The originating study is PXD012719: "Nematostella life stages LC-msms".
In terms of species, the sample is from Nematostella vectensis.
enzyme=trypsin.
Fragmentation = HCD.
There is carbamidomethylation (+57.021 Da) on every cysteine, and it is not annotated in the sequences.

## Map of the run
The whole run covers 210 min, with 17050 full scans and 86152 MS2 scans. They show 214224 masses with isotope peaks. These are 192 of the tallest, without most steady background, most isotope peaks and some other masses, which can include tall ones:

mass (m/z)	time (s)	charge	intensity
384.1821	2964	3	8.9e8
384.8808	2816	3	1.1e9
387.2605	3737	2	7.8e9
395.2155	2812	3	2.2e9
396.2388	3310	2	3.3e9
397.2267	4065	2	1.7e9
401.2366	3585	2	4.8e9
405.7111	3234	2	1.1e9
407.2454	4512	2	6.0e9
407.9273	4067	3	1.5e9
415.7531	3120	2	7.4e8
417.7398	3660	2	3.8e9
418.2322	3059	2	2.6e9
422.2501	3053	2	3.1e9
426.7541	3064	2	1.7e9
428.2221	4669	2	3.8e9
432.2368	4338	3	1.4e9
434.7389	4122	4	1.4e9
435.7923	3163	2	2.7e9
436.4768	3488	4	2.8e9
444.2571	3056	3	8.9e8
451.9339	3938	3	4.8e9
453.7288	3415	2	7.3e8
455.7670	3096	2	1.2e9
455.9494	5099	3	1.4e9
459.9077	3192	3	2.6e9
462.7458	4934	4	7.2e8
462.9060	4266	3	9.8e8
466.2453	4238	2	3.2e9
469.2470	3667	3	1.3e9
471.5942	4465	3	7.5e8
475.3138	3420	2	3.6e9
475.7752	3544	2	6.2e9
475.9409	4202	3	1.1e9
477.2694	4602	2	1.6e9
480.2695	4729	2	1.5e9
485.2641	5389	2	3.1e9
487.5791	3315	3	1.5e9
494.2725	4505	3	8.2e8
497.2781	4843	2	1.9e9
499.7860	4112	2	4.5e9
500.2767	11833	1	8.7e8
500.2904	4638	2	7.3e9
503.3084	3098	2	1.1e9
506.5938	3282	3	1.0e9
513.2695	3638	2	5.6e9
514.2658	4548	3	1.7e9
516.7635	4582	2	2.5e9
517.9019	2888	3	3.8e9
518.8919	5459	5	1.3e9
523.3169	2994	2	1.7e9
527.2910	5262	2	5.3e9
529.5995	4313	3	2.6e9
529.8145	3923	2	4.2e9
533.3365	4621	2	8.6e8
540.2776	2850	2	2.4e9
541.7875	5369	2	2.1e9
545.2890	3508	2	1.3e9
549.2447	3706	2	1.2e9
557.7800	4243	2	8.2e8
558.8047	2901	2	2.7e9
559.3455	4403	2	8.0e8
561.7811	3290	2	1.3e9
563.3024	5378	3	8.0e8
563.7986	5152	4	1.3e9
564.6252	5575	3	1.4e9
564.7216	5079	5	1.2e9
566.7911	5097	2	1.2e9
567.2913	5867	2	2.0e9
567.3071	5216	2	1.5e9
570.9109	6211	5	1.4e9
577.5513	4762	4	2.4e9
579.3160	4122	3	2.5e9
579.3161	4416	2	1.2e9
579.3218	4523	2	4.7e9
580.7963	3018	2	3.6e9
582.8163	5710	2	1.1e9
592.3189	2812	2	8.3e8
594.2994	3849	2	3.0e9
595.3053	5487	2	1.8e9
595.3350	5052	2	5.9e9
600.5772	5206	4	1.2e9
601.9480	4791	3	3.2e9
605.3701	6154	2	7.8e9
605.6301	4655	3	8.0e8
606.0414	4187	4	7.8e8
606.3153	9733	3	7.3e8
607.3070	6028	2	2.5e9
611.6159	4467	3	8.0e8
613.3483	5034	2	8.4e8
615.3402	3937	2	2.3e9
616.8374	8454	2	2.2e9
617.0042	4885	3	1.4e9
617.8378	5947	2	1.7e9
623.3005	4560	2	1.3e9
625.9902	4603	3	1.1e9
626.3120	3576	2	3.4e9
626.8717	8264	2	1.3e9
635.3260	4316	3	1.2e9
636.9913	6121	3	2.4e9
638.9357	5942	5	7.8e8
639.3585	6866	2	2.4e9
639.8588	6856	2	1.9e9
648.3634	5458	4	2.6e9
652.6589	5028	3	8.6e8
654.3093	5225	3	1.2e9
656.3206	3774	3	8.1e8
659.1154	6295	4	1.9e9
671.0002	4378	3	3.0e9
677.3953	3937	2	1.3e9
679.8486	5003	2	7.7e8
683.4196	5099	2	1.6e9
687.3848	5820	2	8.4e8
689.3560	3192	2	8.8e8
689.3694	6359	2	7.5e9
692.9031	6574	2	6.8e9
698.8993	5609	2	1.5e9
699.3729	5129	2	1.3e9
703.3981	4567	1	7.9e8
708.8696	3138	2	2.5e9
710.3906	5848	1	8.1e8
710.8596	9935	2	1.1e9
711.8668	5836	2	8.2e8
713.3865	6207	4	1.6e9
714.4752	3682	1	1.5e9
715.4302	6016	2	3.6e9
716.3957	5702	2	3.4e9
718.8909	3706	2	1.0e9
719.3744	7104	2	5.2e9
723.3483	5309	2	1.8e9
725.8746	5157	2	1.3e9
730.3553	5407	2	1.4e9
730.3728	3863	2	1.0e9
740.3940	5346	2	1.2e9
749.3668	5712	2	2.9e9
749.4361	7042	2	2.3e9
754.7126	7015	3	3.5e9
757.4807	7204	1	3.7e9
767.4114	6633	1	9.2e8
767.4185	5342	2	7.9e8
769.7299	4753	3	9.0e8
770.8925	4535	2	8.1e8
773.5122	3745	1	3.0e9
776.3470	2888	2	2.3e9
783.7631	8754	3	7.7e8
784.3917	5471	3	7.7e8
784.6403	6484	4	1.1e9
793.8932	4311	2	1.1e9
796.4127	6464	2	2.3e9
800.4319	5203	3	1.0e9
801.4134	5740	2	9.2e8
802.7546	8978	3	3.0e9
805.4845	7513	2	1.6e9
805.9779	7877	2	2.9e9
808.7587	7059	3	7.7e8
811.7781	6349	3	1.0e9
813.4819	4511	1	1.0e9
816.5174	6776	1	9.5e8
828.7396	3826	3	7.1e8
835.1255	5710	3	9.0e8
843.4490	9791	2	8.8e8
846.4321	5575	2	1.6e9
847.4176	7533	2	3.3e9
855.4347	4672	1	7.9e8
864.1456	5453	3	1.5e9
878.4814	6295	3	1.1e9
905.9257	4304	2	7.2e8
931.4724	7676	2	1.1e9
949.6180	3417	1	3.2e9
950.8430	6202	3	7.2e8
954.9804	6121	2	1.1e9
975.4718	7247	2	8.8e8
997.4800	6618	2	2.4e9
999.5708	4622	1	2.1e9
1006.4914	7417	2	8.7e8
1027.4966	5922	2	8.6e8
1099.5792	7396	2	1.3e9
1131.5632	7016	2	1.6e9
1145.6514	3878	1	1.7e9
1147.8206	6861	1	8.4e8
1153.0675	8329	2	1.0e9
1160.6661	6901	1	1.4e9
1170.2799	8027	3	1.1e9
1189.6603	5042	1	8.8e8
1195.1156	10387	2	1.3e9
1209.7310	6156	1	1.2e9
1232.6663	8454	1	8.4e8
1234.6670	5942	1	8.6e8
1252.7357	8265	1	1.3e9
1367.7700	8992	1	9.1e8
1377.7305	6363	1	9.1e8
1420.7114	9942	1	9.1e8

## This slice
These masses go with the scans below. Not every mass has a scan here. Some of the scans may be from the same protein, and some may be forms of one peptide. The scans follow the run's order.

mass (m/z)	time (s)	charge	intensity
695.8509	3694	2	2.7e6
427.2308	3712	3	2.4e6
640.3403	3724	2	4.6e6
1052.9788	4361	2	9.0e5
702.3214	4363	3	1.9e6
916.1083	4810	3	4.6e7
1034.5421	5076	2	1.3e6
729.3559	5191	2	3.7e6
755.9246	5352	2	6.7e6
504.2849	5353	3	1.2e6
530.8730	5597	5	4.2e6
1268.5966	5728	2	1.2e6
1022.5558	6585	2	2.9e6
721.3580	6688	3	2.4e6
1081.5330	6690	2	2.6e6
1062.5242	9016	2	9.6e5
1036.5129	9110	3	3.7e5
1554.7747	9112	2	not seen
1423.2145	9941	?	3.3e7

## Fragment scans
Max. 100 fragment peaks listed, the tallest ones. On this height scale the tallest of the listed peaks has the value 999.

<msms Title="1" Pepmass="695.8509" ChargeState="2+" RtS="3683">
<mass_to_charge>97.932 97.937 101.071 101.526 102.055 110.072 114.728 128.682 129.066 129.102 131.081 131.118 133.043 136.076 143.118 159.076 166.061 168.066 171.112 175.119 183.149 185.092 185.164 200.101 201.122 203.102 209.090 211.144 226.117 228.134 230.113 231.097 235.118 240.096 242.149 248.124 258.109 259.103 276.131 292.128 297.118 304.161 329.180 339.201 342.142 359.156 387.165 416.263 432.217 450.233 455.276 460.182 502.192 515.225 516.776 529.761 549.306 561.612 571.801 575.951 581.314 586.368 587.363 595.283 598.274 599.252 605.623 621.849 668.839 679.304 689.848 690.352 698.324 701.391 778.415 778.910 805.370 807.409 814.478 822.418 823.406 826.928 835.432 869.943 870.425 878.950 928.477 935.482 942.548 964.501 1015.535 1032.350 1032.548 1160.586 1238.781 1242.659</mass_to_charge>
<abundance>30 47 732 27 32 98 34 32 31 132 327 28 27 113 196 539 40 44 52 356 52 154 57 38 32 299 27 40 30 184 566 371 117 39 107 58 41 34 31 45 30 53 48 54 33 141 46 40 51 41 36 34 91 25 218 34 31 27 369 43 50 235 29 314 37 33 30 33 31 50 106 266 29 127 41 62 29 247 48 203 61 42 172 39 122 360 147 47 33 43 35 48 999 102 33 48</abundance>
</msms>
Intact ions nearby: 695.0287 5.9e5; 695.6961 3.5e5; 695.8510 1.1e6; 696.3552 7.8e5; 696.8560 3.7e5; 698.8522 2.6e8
Marked peaks:
175.119	y1 +R
304.161	y2 +E
432.217	y3 +Q
595.283	y4 +Y
822.418	y6 +QV
1032.548	y8 +PL
516.776	y8++
231.097	b2 +TE
359.156	b3 +Q
571.801	y9-H2O++
778.415	b7-H2O
203.102	a2
339.201	internal QPL
101.071	Imm-Q
102.055	Imm-E
136.076	Imm-Y
Putative peptide: TEQPLQVYQER
How sure: very strong, 99%
Also possible: none
From: Talin (NEMVEDRAFT_v1g159935, A7RL15)

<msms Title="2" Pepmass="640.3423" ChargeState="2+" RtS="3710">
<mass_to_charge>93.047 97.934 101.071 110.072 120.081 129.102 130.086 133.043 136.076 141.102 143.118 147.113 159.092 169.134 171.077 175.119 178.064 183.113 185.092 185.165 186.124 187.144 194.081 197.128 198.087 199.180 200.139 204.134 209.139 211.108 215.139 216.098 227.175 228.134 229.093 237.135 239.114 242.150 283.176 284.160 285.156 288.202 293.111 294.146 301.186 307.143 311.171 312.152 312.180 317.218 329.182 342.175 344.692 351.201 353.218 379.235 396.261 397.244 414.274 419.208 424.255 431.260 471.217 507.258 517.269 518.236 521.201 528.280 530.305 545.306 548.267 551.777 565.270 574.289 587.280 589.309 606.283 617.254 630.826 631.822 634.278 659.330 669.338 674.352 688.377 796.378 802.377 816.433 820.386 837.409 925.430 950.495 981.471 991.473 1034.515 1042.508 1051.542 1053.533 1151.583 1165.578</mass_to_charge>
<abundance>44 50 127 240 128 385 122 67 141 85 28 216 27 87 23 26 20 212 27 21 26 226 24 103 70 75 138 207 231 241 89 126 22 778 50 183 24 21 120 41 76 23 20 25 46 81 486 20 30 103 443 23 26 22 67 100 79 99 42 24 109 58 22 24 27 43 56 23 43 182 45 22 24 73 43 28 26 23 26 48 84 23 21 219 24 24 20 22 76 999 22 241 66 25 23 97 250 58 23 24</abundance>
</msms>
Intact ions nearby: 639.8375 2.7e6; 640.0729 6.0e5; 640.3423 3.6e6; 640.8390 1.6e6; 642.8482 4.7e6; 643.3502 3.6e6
Marked peaks:
147.113	y1 +K
204.134	y2 +G
317.218	y3 +L
431.260	y4 +N
545.306	y5 +N
674.352	y6 +E
837.409	y7 +Y
419.208	y7++
950.495	y8 +I
1051.542	y9 +T
1165.578	y10 +N
228.134	b2 +LN
329.182	b3 +T
129.102	y1-H2O
130.086	y1-NH3
186.124	y2-H2O
528.280	y5-NH3
820.386	y7-NH3
1034.515	y9-NH3
517.269	y9-H2O++
574.289	y10-H2O++
211.108	b2-NH3
311.171	b3-H2O
312.152	b3-NH3
424.255	b4-H2O
200.139	a2
301.186	a3
630.826	p-H2O++
187.144	internal TI-CO
197.128	internal TI-H2O
198.087	internal NT-H2O
215.139	internal TI
216.098	internal NT
229.093	internal NN
285.156	internal NLG
293.111	internal YE
342.175	internal NNL
471.217	internal ENNL
521.201	internal YENN
136.076	Imm-Y
Putative peptide: LNTIYENNLGK picked at isotope +1
How sure: strong, 90%
Also possible: none
From: Glutathione reductase (NEMVEDRAFT_v1g164144, A7RYC0)

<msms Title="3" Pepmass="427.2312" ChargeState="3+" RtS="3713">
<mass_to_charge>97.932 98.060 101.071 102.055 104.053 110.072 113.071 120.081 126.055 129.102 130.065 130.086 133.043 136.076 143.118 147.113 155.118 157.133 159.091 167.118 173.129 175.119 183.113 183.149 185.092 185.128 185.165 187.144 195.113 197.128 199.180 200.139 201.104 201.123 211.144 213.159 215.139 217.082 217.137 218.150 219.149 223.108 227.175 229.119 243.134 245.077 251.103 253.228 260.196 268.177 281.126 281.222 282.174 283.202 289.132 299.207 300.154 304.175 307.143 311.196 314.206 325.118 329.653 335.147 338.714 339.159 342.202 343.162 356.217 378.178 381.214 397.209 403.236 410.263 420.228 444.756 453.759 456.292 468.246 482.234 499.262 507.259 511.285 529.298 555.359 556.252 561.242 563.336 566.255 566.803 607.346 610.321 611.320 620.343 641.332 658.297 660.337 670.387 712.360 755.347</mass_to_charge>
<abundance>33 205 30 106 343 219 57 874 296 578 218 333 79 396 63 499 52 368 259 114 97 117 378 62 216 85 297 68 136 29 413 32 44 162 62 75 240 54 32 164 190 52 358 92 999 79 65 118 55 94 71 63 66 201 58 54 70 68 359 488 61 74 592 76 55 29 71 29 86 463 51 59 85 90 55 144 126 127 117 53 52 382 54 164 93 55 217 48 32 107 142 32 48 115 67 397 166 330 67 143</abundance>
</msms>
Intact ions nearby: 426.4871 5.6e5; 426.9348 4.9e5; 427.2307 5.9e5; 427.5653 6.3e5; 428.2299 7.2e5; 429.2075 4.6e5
Marked peaks:
147.113	y1 +K
307.143	y2 +C
420.228	y3 +I
507.259	y4 +S
620.343	y5 +L
200.139	b2 +KA
299.207	b3 +V
529.298	b5 +TE
660.337	b6 +M
129.102	y1-H2O
130.086	y1-NH3
289.132	y2-H2O
482.234	y8-H2O++
183.113	b2-NH3
511.285	b5-H2O
102.055	Imm-E
104.053	Imm-M
133.043	Imm-C(cam)
Putative peptide: KAVTEMLSICK
How sure: very strong, 99%
Also possible: none
From: Talin (NEMVEDRAFT_v1g159935, A7RL15)

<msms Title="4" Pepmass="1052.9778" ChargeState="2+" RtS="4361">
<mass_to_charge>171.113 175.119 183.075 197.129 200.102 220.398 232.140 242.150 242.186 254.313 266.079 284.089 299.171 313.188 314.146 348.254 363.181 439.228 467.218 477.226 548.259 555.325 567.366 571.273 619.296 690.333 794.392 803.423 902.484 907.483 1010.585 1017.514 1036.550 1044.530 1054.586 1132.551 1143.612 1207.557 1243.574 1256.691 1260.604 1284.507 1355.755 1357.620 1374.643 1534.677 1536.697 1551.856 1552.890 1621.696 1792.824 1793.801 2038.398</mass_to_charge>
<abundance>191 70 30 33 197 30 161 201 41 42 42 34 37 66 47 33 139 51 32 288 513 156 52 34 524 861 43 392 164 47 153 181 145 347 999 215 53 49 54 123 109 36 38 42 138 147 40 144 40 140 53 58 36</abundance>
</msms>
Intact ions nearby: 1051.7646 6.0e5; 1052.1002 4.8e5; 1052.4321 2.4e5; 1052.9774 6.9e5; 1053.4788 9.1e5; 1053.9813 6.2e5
Marked peaks:
175.119	y1 +R
232.140	y2 +G
363.181	y3 +M
477.226	y4 +N
548.259	y5 +A
619.296	y6 +A
690.333	y7 +A
803.423	y8 +I
902.484	y9 +V
1017.514	y10 +D
1132.551	y11 +D
1260.604	y12 +Q
1374.643	y13 +N
1534.677	y14 +C
1621.696	y15 +S
171.113	b2 +AV
242.150	b3 +A
313.188	b4 +A
1243.574	y12-NH3
1357.620	y13-NH3
467.218	b6-NH3
1284.507	b13-H2O
200.102	internal AAG
299.171	internal VAAG
314.146	internal AAGN
Putative peptide: AVAAGNSCNQDDVIAAANMGR
How sure: very strong, 99%
Also possible: none
From: Talin (NEMVEDRAFT_v1g159935, A7RL15)

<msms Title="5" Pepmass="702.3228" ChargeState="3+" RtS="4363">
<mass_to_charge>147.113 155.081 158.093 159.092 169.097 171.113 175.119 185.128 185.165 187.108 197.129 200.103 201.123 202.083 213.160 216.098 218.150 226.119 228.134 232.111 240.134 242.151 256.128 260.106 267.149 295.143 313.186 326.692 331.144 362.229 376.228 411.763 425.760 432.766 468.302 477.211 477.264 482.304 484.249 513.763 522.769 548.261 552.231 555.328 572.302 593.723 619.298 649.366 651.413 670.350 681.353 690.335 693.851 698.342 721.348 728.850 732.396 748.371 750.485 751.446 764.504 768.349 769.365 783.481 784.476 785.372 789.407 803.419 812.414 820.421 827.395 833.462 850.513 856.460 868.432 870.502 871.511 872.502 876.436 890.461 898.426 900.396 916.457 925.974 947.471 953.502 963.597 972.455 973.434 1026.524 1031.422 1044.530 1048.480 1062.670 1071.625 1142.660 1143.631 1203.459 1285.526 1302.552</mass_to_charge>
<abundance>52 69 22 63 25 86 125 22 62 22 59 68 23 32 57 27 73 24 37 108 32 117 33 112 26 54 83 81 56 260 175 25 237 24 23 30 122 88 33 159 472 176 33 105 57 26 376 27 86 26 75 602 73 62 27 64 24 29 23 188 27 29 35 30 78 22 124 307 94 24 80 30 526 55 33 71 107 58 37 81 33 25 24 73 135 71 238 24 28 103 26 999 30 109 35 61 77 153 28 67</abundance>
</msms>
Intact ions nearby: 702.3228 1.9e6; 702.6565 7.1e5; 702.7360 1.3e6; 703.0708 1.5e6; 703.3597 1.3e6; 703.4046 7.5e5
The same neutral mass as scan 4, at another charge and at about the same time. Recurring here: that scan's b2, b3, b4, y1, y5, y6, y7 and y8.
Marked peaks:
175.119	y1 +R
548.261	y5
619.298	y6 +A
690.335	y7 +A
803.419	y8 +I
171.113	b2 +AV
242.151	b3 +A
313.186	b4 +A
484.249	b6 +GN
1203.459	b12
1302.552	b13 +V
158.093	y1-NH3
1285.526	b13-NH3
200.103	internal AAG
Putative peptide: AVAAGNSCNQDDVIAAANMGR
How sure: very strong, 99%
Also possible: none
From: Talin (NEMVEDRAFT_v1g159935, A7RL15)

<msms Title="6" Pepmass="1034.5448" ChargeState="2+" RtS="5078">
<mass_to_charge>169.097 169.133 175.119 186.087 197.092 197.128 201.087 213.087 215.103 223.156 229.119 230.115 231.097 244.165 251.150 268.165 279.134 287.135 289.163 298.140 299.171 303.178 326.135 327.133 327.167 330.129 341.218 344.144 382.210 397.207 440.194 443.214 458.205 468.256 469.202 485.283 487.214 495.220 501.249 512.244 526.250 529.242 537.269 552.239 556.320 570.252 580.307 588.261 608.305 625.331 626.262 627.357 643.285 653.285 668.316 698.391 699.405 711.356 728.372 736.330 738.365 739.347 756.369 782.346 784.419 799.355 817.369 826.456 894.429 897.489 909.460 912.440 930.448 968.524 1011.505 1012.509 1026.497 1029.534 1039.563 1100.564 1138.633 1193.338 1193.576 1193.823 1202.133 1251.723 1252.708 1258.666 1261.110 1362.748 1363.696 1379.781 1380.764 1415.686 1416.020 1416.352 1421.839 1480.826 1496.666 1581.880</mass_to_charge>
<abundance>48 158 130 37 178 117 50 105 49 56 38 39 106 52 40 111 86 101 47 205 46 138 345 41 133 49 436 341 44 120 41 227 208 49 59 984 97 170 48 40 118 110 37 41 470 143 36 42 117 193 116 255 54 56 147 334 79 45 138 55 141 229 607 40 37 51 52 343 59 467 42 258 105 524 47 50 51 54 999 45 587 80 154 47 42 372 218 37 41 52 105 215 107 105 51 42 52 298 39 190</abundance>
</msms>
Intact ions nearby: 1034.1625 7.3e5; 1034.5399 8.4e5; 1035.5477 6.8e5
Marked peaks:
175.119	y1 +R
289.163	y2 +N
485.283	y4 +PV
556.320	y5 +A
627.357	y6 +A
698.391	y7 +A
826.456	y8 +Q
897.489	y9 +A
968.524	y10 +A
1039.563	y11 +A
1138.633	y12 +V
1251.723	y13 +L
1379.781	y14 +Q
1480.826	y15 +T
1581.880	y16 +T
201.087	b2 +EA
487.214	b5 +TGQ
588.261	b6 +T
817.369	b8 +TQ
930.448	b9 +L
1029.534	b10 +V
1100.564	b11 +A
468.256	y4-NH3
1362.748	y14-NH3
469.202	b5-H2O
570.252	b6-H2O
799.355	b8-H2O
912.440	b9-H2O
1011.505	b10-H2O
1012.509	b10-NH3
169.097	internal AP
169.133	internal PV-CO
186.087	internal GQ
197.128	internal PV
230.115	internal QT
268.165	internal APV
287.135	internal TGQ
341.218	internal QLV
382.210	internal APVN
Putative peptide: EATGQTTQLVAAAQAAAPVNR
How sure: very strong, 99%
Also possible: none
From: Talin (NEMVEDRAFT_v1g159935, A7RL15)

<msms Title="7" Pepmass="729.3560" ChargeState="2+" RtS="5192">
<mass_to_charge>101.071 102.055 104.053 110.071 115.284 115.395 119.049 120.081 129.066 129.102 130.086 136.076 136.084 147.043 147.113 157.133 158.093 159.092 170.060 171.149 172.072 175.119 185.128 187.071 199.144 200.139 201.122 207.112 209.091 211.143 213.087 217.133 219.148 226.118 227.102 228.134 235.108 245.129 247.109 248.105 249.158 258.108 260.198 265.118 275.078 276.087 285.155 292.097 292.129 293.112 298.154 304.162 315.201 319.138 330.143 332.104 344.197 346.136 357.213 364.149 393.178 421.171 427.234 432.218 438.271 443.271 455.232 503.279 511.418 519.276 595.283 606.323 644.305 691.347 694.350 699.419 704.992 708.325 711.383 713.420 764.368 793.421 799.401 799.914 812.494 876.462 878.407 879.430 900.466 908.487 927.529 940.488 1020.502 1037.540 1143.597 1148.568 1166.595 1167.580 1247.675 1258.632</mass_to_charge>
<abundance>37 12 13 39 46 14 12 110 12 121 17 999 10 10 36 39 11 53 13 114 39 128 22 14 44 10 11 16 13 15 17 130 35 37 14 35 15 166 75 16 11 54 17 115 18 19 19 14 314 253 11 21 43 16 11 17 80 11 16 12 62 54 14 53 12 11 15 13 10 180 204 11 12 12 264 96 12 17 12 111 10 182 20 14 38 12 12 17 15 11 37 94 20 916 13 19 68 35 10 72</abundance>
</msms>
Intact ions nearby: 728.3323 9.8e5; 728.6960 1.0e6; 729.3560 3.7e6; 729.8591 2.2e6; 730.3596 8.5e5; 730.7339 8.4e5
Marked peaks:
175.119	y1 +R
304.162	y2 +E
432.218	y3 +Q
595.283	y4 +Y
694.350	y5 +V
793.421	y6 +V
940.488	y7 +F
1037.540	y8 +P
519.276	y8++
1166.595	y9 +E
129.066	b2 +GA
292.129	b3 +Y
421.171	b4 +E
764.368	b7 +PFV
158.093	y1-NH3
1148.568	y9-H2O
101.071	a2
393.178	a4
171.149	internal VV-CO
199.144	internal VV
207.112	internal AY-CO
209.091	internal EP-H2O
217.133	internal PF-CO
227.102	internal EP
235.108	internal AY
245.129	internal PF
258.108	internal QE
265.118	internal YE-CO
293.112	internal YE
344.197	internal PFV
364.149	internal AYE
102.055	Imm-E
120.081	Imm-F
136.076	Imm-Y
Putative peptide: GAYEPFVVYQER
How sure: very strong, 99%
Also possible: none
From: Talin (NEMVEDRAFT_v1g159935, A7RL15)

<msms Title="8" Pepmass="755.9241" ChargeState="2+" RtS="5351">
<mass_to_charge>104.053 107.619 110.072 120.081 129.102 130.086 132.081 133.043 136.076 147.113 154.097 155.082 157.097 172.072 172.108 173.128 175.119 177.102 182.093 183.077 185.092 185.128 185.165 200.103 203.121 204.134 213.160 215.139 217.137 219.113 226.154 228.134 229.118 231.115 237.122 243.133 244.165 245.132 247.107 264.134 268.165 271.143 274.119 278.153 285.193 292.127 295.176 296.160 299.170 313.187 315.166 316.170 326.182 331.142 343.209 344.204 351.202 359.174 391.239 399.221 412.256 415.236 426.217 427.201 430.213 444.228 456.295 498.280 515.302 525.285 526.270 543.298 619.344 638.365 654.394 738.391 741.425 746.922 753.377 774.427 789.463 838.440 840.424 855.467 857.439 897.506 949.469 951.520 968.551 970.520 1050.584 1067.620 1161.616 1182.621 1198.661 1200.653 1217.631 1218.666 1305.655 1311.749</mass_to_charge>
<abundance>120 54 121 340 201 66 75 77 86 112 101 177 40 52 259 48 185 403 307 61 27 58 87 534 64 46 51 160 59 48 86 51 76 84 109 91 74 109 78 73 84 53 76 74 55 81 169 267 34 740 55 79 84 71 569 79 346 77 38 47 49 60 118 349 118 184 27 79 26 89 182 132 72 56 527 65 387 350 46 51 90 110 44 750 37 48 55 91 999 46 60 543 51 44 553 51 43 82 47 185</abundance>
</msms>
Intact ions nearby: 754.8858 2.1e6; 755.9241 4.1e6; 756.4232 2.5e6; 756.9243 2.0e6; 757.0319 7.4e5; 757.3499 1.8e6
Marked peaks:
175.119	y1 +R
343.209	y3 +PA
456.295	y4 +L
654.394	y6 +PT
741.425	y7 +S
855.467	y8 +N
968.551	y9 +L
1067.620	y10 +V
1198.661	y11 +M
1311.749	y12 +I
200.103	b2 +QA
313.187	b3 +I
444.228	b4 +M
543.298	b5 +V
326.182	y3-NH3
838.440	y8-NH3
951.520	y9-NH3
1050.584	y10-NH3
182.093	b2-H2O
183.077	b2-NH3
295.176	b3-H2O
296.160	b3-NH3
426.217	b4-H2O
427.201	b4-NH3
525.285	b5-H2O
526.270	b5-NH3
638.365	b6-H2O
840.424	b8-NH3
172.108	a2
285.193	a3
515.302	a5
746.922	p-H2O++
157.097	internal SP-CO
185.092	internal SP
185.128	internal AI
185.165	internal VL-CO
203.121	internal MV-CO
213.160	internal VL
215.139	internal TL
217.137	internal IM-CO
228.134	internal LN
231.115	internal MV
245.132	internal IM
315.166	internal LNS
316.170	internal AIM
399.221	internal SPTL
415.236	internal AIMV
104.053	Imm-M
Putative peptide: QAIMVLNSPTLPAR
How sure: very strong, 99%
Also possible: none
From: Talin (NEMVEDRAFT_v1g159935, A7RL15)

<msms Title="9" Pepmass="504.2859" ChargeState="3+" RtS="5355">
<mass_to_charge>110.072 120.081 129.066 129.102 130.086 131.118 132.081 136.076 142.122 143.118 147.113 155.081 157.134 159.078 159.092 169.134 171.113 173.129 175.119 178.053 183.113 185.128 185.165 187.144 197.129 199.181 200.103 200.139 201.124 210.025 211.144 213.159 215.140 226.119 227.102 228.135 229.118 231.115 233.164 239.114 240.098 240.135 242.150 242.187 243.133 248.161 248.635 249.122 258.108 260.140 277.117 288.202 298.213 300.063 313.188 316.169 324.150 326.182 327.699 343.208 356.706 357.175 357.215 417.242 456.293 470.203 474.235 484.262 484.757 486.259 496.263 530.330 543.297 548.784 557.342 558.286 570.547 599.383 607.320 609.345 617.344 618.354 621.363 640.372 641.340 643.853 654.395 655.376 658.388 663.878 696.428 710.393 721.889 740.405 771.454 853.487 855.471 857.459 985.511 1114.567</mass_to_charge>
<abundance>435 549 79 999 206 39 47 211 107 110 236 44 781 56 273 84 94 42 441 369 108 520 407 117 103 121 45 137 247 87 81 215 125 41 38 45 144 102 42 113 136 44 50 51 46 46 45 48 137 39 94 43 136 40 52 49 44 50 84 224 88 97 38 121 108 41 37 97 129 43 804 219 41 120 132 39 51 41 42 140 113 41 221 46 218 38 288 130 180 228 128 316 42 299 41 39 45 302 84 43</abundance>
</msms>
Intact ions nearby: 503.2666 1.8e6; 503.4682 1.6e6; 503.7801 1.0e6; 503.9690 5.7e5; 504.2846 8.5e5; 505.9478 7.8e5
Same neutral mass as scan 8, in a different charge state and at about the same time. The peaks in common include that scan's b2, b3, b5, y1, y3, y4, y6 and y8.
Marked peaks:
175.119	y1 +R
343.208	y3 +PA
456.293	y4 +L
557.342	y5 +T
654.395	y6 +P
327.699	y6++
855.471	y8 +NS
200.103	b2 +QA
313.188	b3 +I
543.297	b5 +MV
857.459	b8 +LNS
326.182	y3-NH3
Putative peptide: QAIMVLNSPTLPAR
How sure: strong, 90%
Also possible: none
From: Talin (NEMVEDRAFT_v1g159935, A7RL15)
Further peaks fit a co-eluting peptide: ALLVEQFTLPHSR (3+, m/z 504.28): b2 185.128, b3 298.213, y4 496.263, y5 609.345, y6 710.393, y9 1114.567

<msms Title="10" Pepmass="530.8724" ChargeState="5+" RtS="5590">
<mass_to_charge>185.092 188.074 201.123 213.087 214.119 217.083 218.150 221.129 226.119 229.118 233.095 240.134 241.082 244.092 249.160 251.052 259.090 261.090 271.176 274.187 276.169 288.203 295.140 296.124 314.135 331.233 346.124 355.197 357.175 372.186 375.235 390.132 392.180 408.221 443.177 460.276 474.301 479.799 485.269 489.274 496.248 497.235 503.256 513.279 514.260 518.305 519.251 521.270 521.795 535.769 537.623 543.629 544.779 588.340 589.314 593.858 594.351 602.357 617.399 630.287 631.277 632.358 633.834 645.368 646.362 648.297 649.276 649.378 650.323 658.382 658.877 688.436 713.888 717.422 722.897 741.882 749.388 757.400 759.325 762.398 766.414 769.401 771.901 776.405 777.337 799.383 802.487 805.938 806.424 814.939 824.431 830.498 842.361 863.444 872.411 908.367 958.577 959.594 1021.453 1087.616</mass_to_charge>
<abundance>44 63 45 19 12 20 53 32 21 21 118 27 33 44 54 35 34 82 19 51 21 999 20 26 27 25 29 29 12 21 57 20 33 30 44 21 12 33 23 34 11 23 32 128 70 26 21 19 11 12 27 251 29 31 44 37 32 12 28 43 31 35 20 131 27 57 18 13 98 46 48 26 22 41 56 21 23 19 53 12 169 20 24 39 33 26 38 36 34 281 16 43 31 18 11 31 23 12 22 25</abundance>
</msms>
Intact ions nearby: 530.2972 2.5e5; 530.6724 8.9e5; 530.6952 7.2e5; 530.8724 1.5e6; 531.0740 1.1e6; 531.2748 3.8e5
Marked peaks: none made
Putative peptide: no peptide assigned

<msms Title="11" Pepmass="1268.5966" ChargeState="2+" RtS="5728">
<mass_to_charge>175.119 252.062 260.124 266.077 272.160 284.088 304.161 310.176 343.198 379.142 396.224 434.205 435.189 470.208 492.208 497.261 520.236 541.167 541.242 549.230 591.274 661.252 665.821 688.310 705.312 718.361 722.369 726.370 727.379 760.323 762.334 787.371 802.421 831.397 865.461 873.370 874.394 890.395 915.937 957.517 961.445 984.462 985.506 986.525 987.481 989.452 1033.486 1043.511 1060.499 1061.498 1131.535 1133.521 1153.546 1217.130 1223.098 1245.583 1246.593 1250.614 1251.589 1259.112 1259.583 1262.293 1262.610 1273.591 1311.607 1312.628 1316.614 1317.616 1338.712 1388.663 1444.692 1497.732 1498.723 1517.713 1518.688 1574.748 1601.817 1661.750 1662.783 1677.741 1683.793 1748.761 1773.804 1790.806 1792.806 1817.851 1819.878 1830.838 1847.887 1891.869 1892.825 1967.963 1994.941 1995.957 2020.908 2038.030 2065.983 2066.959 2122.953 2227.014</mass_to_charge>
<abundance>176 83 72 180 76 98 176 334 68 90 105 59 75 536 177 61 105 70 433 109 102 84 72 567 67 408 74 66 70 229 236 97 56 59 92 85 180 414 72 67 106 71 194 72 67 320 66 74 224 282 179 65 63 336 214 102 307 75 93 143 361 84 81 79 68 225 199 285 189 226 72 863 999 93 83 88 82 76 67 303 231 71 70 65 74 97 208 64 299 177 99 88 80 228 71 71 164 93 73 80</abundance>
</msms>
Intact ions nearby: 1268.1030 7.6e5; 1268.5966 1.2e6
Marked peaks:
175.119	y1 +R
304.161	y2 +E
520.236	y4 +SE
591.274	y5 +A
705.312	y6 +N
762.334	y7 +G
890.395	y8 +Q
989.452	y9 +V
1060.499	y10 +A
1131.535	y11 +A
1317.616	y13 +AN[Deamidated]
1388.663	y14 +A
1677.741	y16 +CE
1790.806	y17 +L
1891.869	y18 +T
272.160	b3 +TVA
343.198	b4 +A
873.370	y8-NH3
396.224	b5-H2O
726.370	b8-H2O
727.379	b8-H2O isotope
1061.498	y10 isotope
Putative peptide: TVAAATQTLCEAAN[Deamidated]AAVQGNASEER picked at isotope +2
How sure: moderate, 75%
Also possible: TVAAATQTLCEAANAAVQGNASEER picked at isotope +3 (very weak, 10%)
From: Talin (NEMVEDRAFT_v1g159935, A7RL15)

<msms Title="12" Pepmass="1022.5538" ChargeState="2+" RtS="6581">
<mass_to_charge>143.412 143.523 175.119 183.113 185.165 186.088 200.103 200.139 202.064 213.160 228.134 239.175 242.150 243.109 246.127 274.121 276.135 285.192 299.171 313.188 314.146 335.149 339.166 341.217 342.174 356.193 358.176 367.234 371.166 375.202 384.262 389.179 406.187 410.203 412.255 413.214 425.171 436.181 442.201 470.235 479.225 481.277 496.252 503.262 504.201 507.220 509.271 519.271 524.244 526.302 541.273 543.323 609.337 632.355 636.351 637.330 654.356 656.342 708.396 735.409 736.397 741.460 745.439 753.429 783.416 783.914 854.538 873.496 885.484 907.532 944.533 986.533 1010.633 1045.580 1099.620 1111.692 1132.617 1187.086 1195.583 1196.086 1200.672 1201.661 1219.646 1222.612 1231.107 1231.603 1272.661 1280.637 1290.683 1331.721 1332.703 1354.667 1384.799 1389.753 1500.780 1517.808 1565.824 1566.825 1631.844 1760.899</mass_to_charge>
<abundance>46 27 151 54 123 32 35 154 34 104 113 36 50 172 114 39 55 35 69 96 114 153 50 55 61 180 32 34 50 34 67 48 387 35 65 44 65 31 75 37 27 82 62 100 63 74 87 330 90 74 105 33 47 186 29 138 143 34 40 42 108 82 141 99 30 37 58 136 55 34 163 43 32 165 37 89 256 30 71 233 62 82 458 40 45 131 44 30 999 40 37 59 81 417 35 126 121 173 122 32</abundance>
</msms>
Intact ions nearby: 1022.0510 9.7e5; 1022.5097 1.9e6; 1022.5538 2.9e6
Marked peaks:
175.119	y1 +R
335.149	y2 +C
406.187	y3 +A
519.271	y4 +L
632.355	y5 +L
745.439	y6 +L
873.496	y7 +Q
944.533	y8 +A
1045.580	y9 +T
1132.617	y10 +S
1219.646	y11 +S
1290.683	y12 +A
1389.753	y13 +V
1517.808	y14 +Q
1631.844	y15 +N
213.160	b2 +LV
341.217	b4 +AG
412.255	b5 +A
526.302	b6 +N
654.356	b7 +Q
753.429	b8 +V
1272.661	y12-H2O
1500.780	y14-NH3
509.271	b6-NH3
636.351	b7-H2O
637.330	b7-NH3
735.409	b8-H2O
736.397	b8-NH3
185.165	a2
384.262	a5
186.088	internal AN
200.103	internal AQ
200.139	internal QV-CO
228.134	internal QV
242.150	internal QL
243.109	internal NQ
299.171	internal QVA
313.188	internal AQL
314.146	internal ANQ
342.174	internal NQV
371.166	internal GANQ
413.214	internal ANQV
Putative peptide: LVAGANQVASSTAQLLLACR picked at isotope +1
How sure: very strong, 99%
Also possible: none
From: Talin (NEMVEDRAFT_v1g159935, A7RL15)

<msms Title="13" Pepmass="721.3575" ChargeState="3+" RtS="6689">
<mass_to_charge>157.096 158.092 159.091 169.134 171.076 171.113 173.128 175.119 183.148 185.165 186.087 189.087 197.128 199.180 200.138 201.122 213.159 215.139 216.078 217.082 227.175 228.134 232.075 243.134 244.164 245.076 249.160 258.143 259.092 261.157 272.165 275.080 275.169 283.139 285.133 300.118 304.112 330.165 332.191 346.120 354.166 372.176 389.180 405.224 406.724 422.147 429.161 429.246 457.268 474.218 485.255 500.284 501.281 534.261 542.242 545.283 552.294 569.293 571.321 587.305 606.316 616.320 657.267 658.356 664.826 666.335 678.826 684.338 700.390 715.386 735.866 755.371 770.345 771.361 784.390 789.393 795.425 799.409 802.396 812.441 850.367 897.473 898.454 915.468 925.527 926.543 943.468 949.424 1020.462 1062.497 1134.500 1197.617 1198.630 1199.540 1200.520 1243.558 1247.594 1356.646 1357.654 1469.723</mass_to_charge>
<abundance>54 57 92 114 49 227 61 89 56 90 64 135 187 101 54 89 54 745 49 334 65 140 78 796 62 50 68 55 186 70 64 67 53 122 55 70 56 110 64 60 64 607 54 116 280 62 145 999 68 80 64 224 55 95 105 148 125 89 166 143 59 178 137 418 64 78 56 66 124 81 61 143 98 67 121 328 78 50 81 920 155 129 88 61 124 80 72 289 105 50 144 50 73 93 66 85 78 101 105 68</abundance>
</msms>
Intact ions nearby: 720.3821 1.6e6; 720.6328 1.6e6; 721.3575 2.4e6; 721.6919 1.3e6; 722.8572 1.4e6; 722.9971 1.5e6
Marked peaks:
275.169	y2 +QK
332.191	y3 +G
429.246	y4 +P
500.284	y5 +A
571.321	y6 +A
658.356	y7 +S
789.393	y8 +M
949.424	y9 +C
1020.462	y10 +A
1134.500	y11 +N
1247.594	y12 +L
171.113	b2 +AV
272.165	b3 +T
474.218	b5 +DS
587.305	b6 +I
802.396	b8 +NT
915.468	b9 +L
258.143	y2-NH3
569.293	b6-H2O
784.390	b8-H2O
897.473	b9-H2O
898.454	b9-NH3
1356.646	b13-NH3
244.164	a3
283.139	internal PGQ
304.112	internal TDS
346.120	internal NAC
1357.654	b13-NH3 isotope
Putative peptide: AVTDSINTLLNACMSAAPGQK
How sure: very strong, 99%
Also possible: none
From: Talin (NEMVEDRAFT_v1g159935, A7RL15)

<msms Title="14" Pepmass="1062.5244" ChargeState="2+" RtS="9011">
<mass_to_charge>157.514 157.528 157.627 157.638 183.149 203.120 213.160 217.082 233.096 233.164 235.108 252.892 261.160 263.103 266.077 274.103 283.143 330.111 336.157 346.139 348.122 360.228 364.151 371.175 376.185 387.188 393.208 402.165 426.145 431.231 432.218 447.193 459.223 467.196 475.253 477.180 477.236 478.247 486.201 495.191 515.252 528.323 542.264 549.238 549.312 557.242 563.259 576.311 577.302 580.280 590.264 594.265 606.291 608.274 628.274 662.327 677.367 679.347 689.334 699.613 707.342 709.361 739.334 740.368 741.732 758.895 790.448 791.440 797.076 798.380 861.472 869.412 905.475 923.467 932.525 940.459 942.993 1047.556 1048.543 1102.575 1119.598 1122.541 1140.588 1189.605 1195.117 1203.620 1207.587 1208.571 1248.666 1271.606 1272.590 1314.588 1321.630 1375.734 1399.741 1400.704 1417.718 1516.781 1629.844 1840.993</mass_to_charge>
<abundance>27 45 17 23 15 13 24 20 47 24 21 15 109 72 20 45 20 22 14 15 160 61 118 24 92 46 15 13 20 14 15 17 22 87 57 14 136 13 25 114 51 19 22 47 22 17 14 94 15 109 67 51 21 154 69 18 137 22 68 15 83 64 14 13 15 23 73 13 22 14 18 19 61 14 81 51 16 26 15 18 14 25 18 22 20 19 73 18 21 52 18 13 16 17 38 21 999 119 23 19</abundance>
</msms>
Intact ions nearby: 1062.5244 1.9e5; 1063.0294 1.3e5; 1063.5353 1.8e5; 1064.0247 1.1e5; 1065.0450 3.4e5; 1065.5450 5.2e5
Marked peaks:
549.312	y5
677.367	y7 +GA
790.448	y8 +I
932.525	y10 +AA
1047.556	y11 +D
1207.587	y12 +C
1417.718	y14 +PL
709.361	y14++
1516.781	y15 +V
758.895	y15++
233.096	b2 +MT
348.122	b3 +D
495.191	b4 +F
608.274	b5 +L
707.342	b6 +V
1400.704	y14-NH3
330.111	b3-H2O
477.180	b4-H2O
590.264	b5-H2O
689.334	b6-H2O
467.196	a4
580.280	a5
679.347	a6
213.160	internal LV
217.082	internal TD
233.164	internal FL-CO
235.108	internal DF-CO
261.160	internal FL
263.103	internal DF
346.139	internal TDF-H2O
360.228	internal FLV
364.151	internal TDF
371.175	internal PLC
376.185	internal DFL
475.253	internal DFLV
477.236	internal TDFL
486.201	internal PLCD
557.242	internal PLCDA
628.274	internal PLCDAA
Putative peptide: MTDFLVPLCDAAIGAASLMK
How sure: strong, 90%
Also possible: none
From: Talin (NEMVEDRAFT_v1g159935, A7RL15)

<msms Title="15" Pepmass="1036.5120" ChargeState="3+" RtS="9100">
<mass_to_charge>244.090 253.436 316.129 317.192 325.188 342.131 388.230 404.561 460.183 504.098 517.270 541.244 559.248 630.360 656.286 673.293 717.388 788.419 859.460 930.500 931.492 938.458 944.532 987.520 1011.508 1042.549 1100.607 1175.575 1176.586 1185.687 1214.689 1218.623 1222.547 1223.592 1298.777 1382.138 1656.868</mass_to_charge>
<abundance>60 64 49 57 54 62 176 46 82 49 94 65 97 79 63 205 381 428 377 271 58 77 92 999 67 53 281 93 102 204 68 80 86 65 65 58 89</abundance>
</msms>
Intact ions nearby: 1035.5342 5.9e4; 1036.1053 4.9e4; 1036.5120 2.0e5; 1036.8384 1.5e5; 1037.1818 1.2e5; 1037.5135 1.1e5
Marked peaks:
317.192	y3 +AAR
388.230	y4 +A
517.270	y5 +E
630.360	y6 +I
717.388	y7 +S
788.419	y8 +A
859.460	y9 +A
930.500	y10 +A
987.520	y11 +G
1100.607	y12 +L
1656.868	y17
460.183	b4
559.248	b5 +V
673.293	b6 +N
541.244	b5-H2O
316.129	internal EW
325.188	internal PNI
342.131	internal PED
Putative peptide: GSEWVNPEDPNIIAENELLGAAASIEAAAR
How sure: strong, 90%
Also possible: none
From: Talin (NEMVEDRAFT_v1g159935, A7RL15)

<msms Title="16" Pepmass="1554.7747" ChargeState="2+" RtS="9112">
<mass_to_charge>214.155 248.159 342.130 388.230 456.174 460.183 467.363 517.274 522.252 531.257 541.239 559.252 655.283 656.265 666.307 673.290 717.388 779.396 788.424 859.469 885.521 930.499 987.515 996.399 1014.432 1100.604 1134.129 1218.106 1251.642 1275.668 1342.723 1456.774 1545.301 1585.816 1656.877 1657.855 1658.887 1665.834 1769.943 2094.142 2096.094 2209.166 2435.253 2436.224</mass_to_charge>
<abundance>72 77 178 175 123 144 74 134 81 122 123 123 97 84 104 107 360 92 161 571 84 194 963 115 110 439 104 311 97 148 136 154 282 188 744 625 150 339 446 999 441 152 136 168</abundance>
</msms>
Marked peaks:
388.230	y4
517.274	y5 +E
717.388	y7 +SI
788.424	y8 +A
859.469	y9 +A
930.499	y10 +A
987.515	y11 +G
1100.604	y12 +L
1342.723	y14 +EL
1456.774	y15 +N
1585.816	y16 +E
1656.877	y17 +A
1769.943	y18 +I
2094.142	y21 +PNI
2209.166	y22 +D
2435.253	y24 +PE
1218.106	y24++
460.183	b4
559.252	b5 +V
673.290	b6 +N
1014.432	b9 +PED
541.239	b5-H2O
655.283	b6-H2O
656.265	b6-NH3
996.399	b9-H2O
531.257	a5
342.130	internal PED
456.174	internal NPED
666.307	internal PEDPNI
Putative peptide: GSEWVNPEDPNIIAENELLGAAASIEAAAR picked at isotope +1
How sure: very strong, 99%
Also possible: none
From: Talin (NEMVEDRAFT_v1g159935, A7RL15)

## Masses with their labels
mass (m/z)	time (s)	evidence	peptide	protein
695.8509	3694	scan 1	TEQPLQVYQER	Talin (A7RL15)
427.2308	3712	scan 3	KAVTEMLSICK	Talin (A7RL15)
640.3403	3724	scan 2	LNTIYENNLGK picked at isotope +1	Glutathione reductase (A7RYC0)
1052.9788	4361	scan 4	AVAAGNSCNQDDVIAAANMGR	Talin (A7RL15)
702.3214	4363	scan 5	AVAAGNSCNQDDVIAAANMGR	Talin (A7RL15)
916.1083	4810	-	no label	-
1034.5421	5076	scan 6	EATGQTTQLVAAAQAAAPVNR	Talin (A7RL15)
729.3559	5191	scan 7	GAYEPFVVYQER	Talin (A7RL15)
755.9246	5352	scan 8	QAIMVLNSPTLPAR	Talin (A7RL15)
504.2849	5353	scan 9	QAIMVLNSPTLPAR	Talin (A7RL15)
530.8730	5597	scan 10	no label	-
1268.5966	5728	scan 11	TVAAATQTLCEAAN[Deamidated]AAVQGNASEER picked at isotope +2 (uncertain)	Talin (A7RL15)
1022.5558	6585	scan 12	LVAGANQVASSTAQLLLACR picked at isotope +1	Talin (A7RL15)
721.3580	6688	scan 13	AVTDSINTLLNACMSAAPGQK	Talin (A7RL15)
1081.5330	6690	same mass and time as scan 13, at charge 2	AVTDSINTLLNACMSAAPGQK	Talin (A7RL15)
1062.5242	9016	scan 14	MTDFLVPLCDAAIGAASLMK	Talin (A7RL15)
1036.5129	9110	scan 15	GSEWVNPEDPNIIAENELLGAAASIEAAAR	Talin (A7RL15)
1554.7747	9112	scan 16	GSEWVNPEDPNIIAENELLGAAASIEAAAR picked at isotope +1	Talin (A7RL15)
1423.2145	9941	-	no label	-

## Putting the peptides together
- Scans 1, 3, 4, 5, 6, 7, 8, 9, 11, 12, 13, 14, 15 and 16: 11 peptides of Talin (NEMVEDRAFT_v1g159935, A7RL15). These scans cover residues 940-960, 1357-1377, 1707-1717, 1750-1769, 1864-1875, 2175-2188, 2209-2240, 2311-2340 and 2418-2462 of its 2506 residues.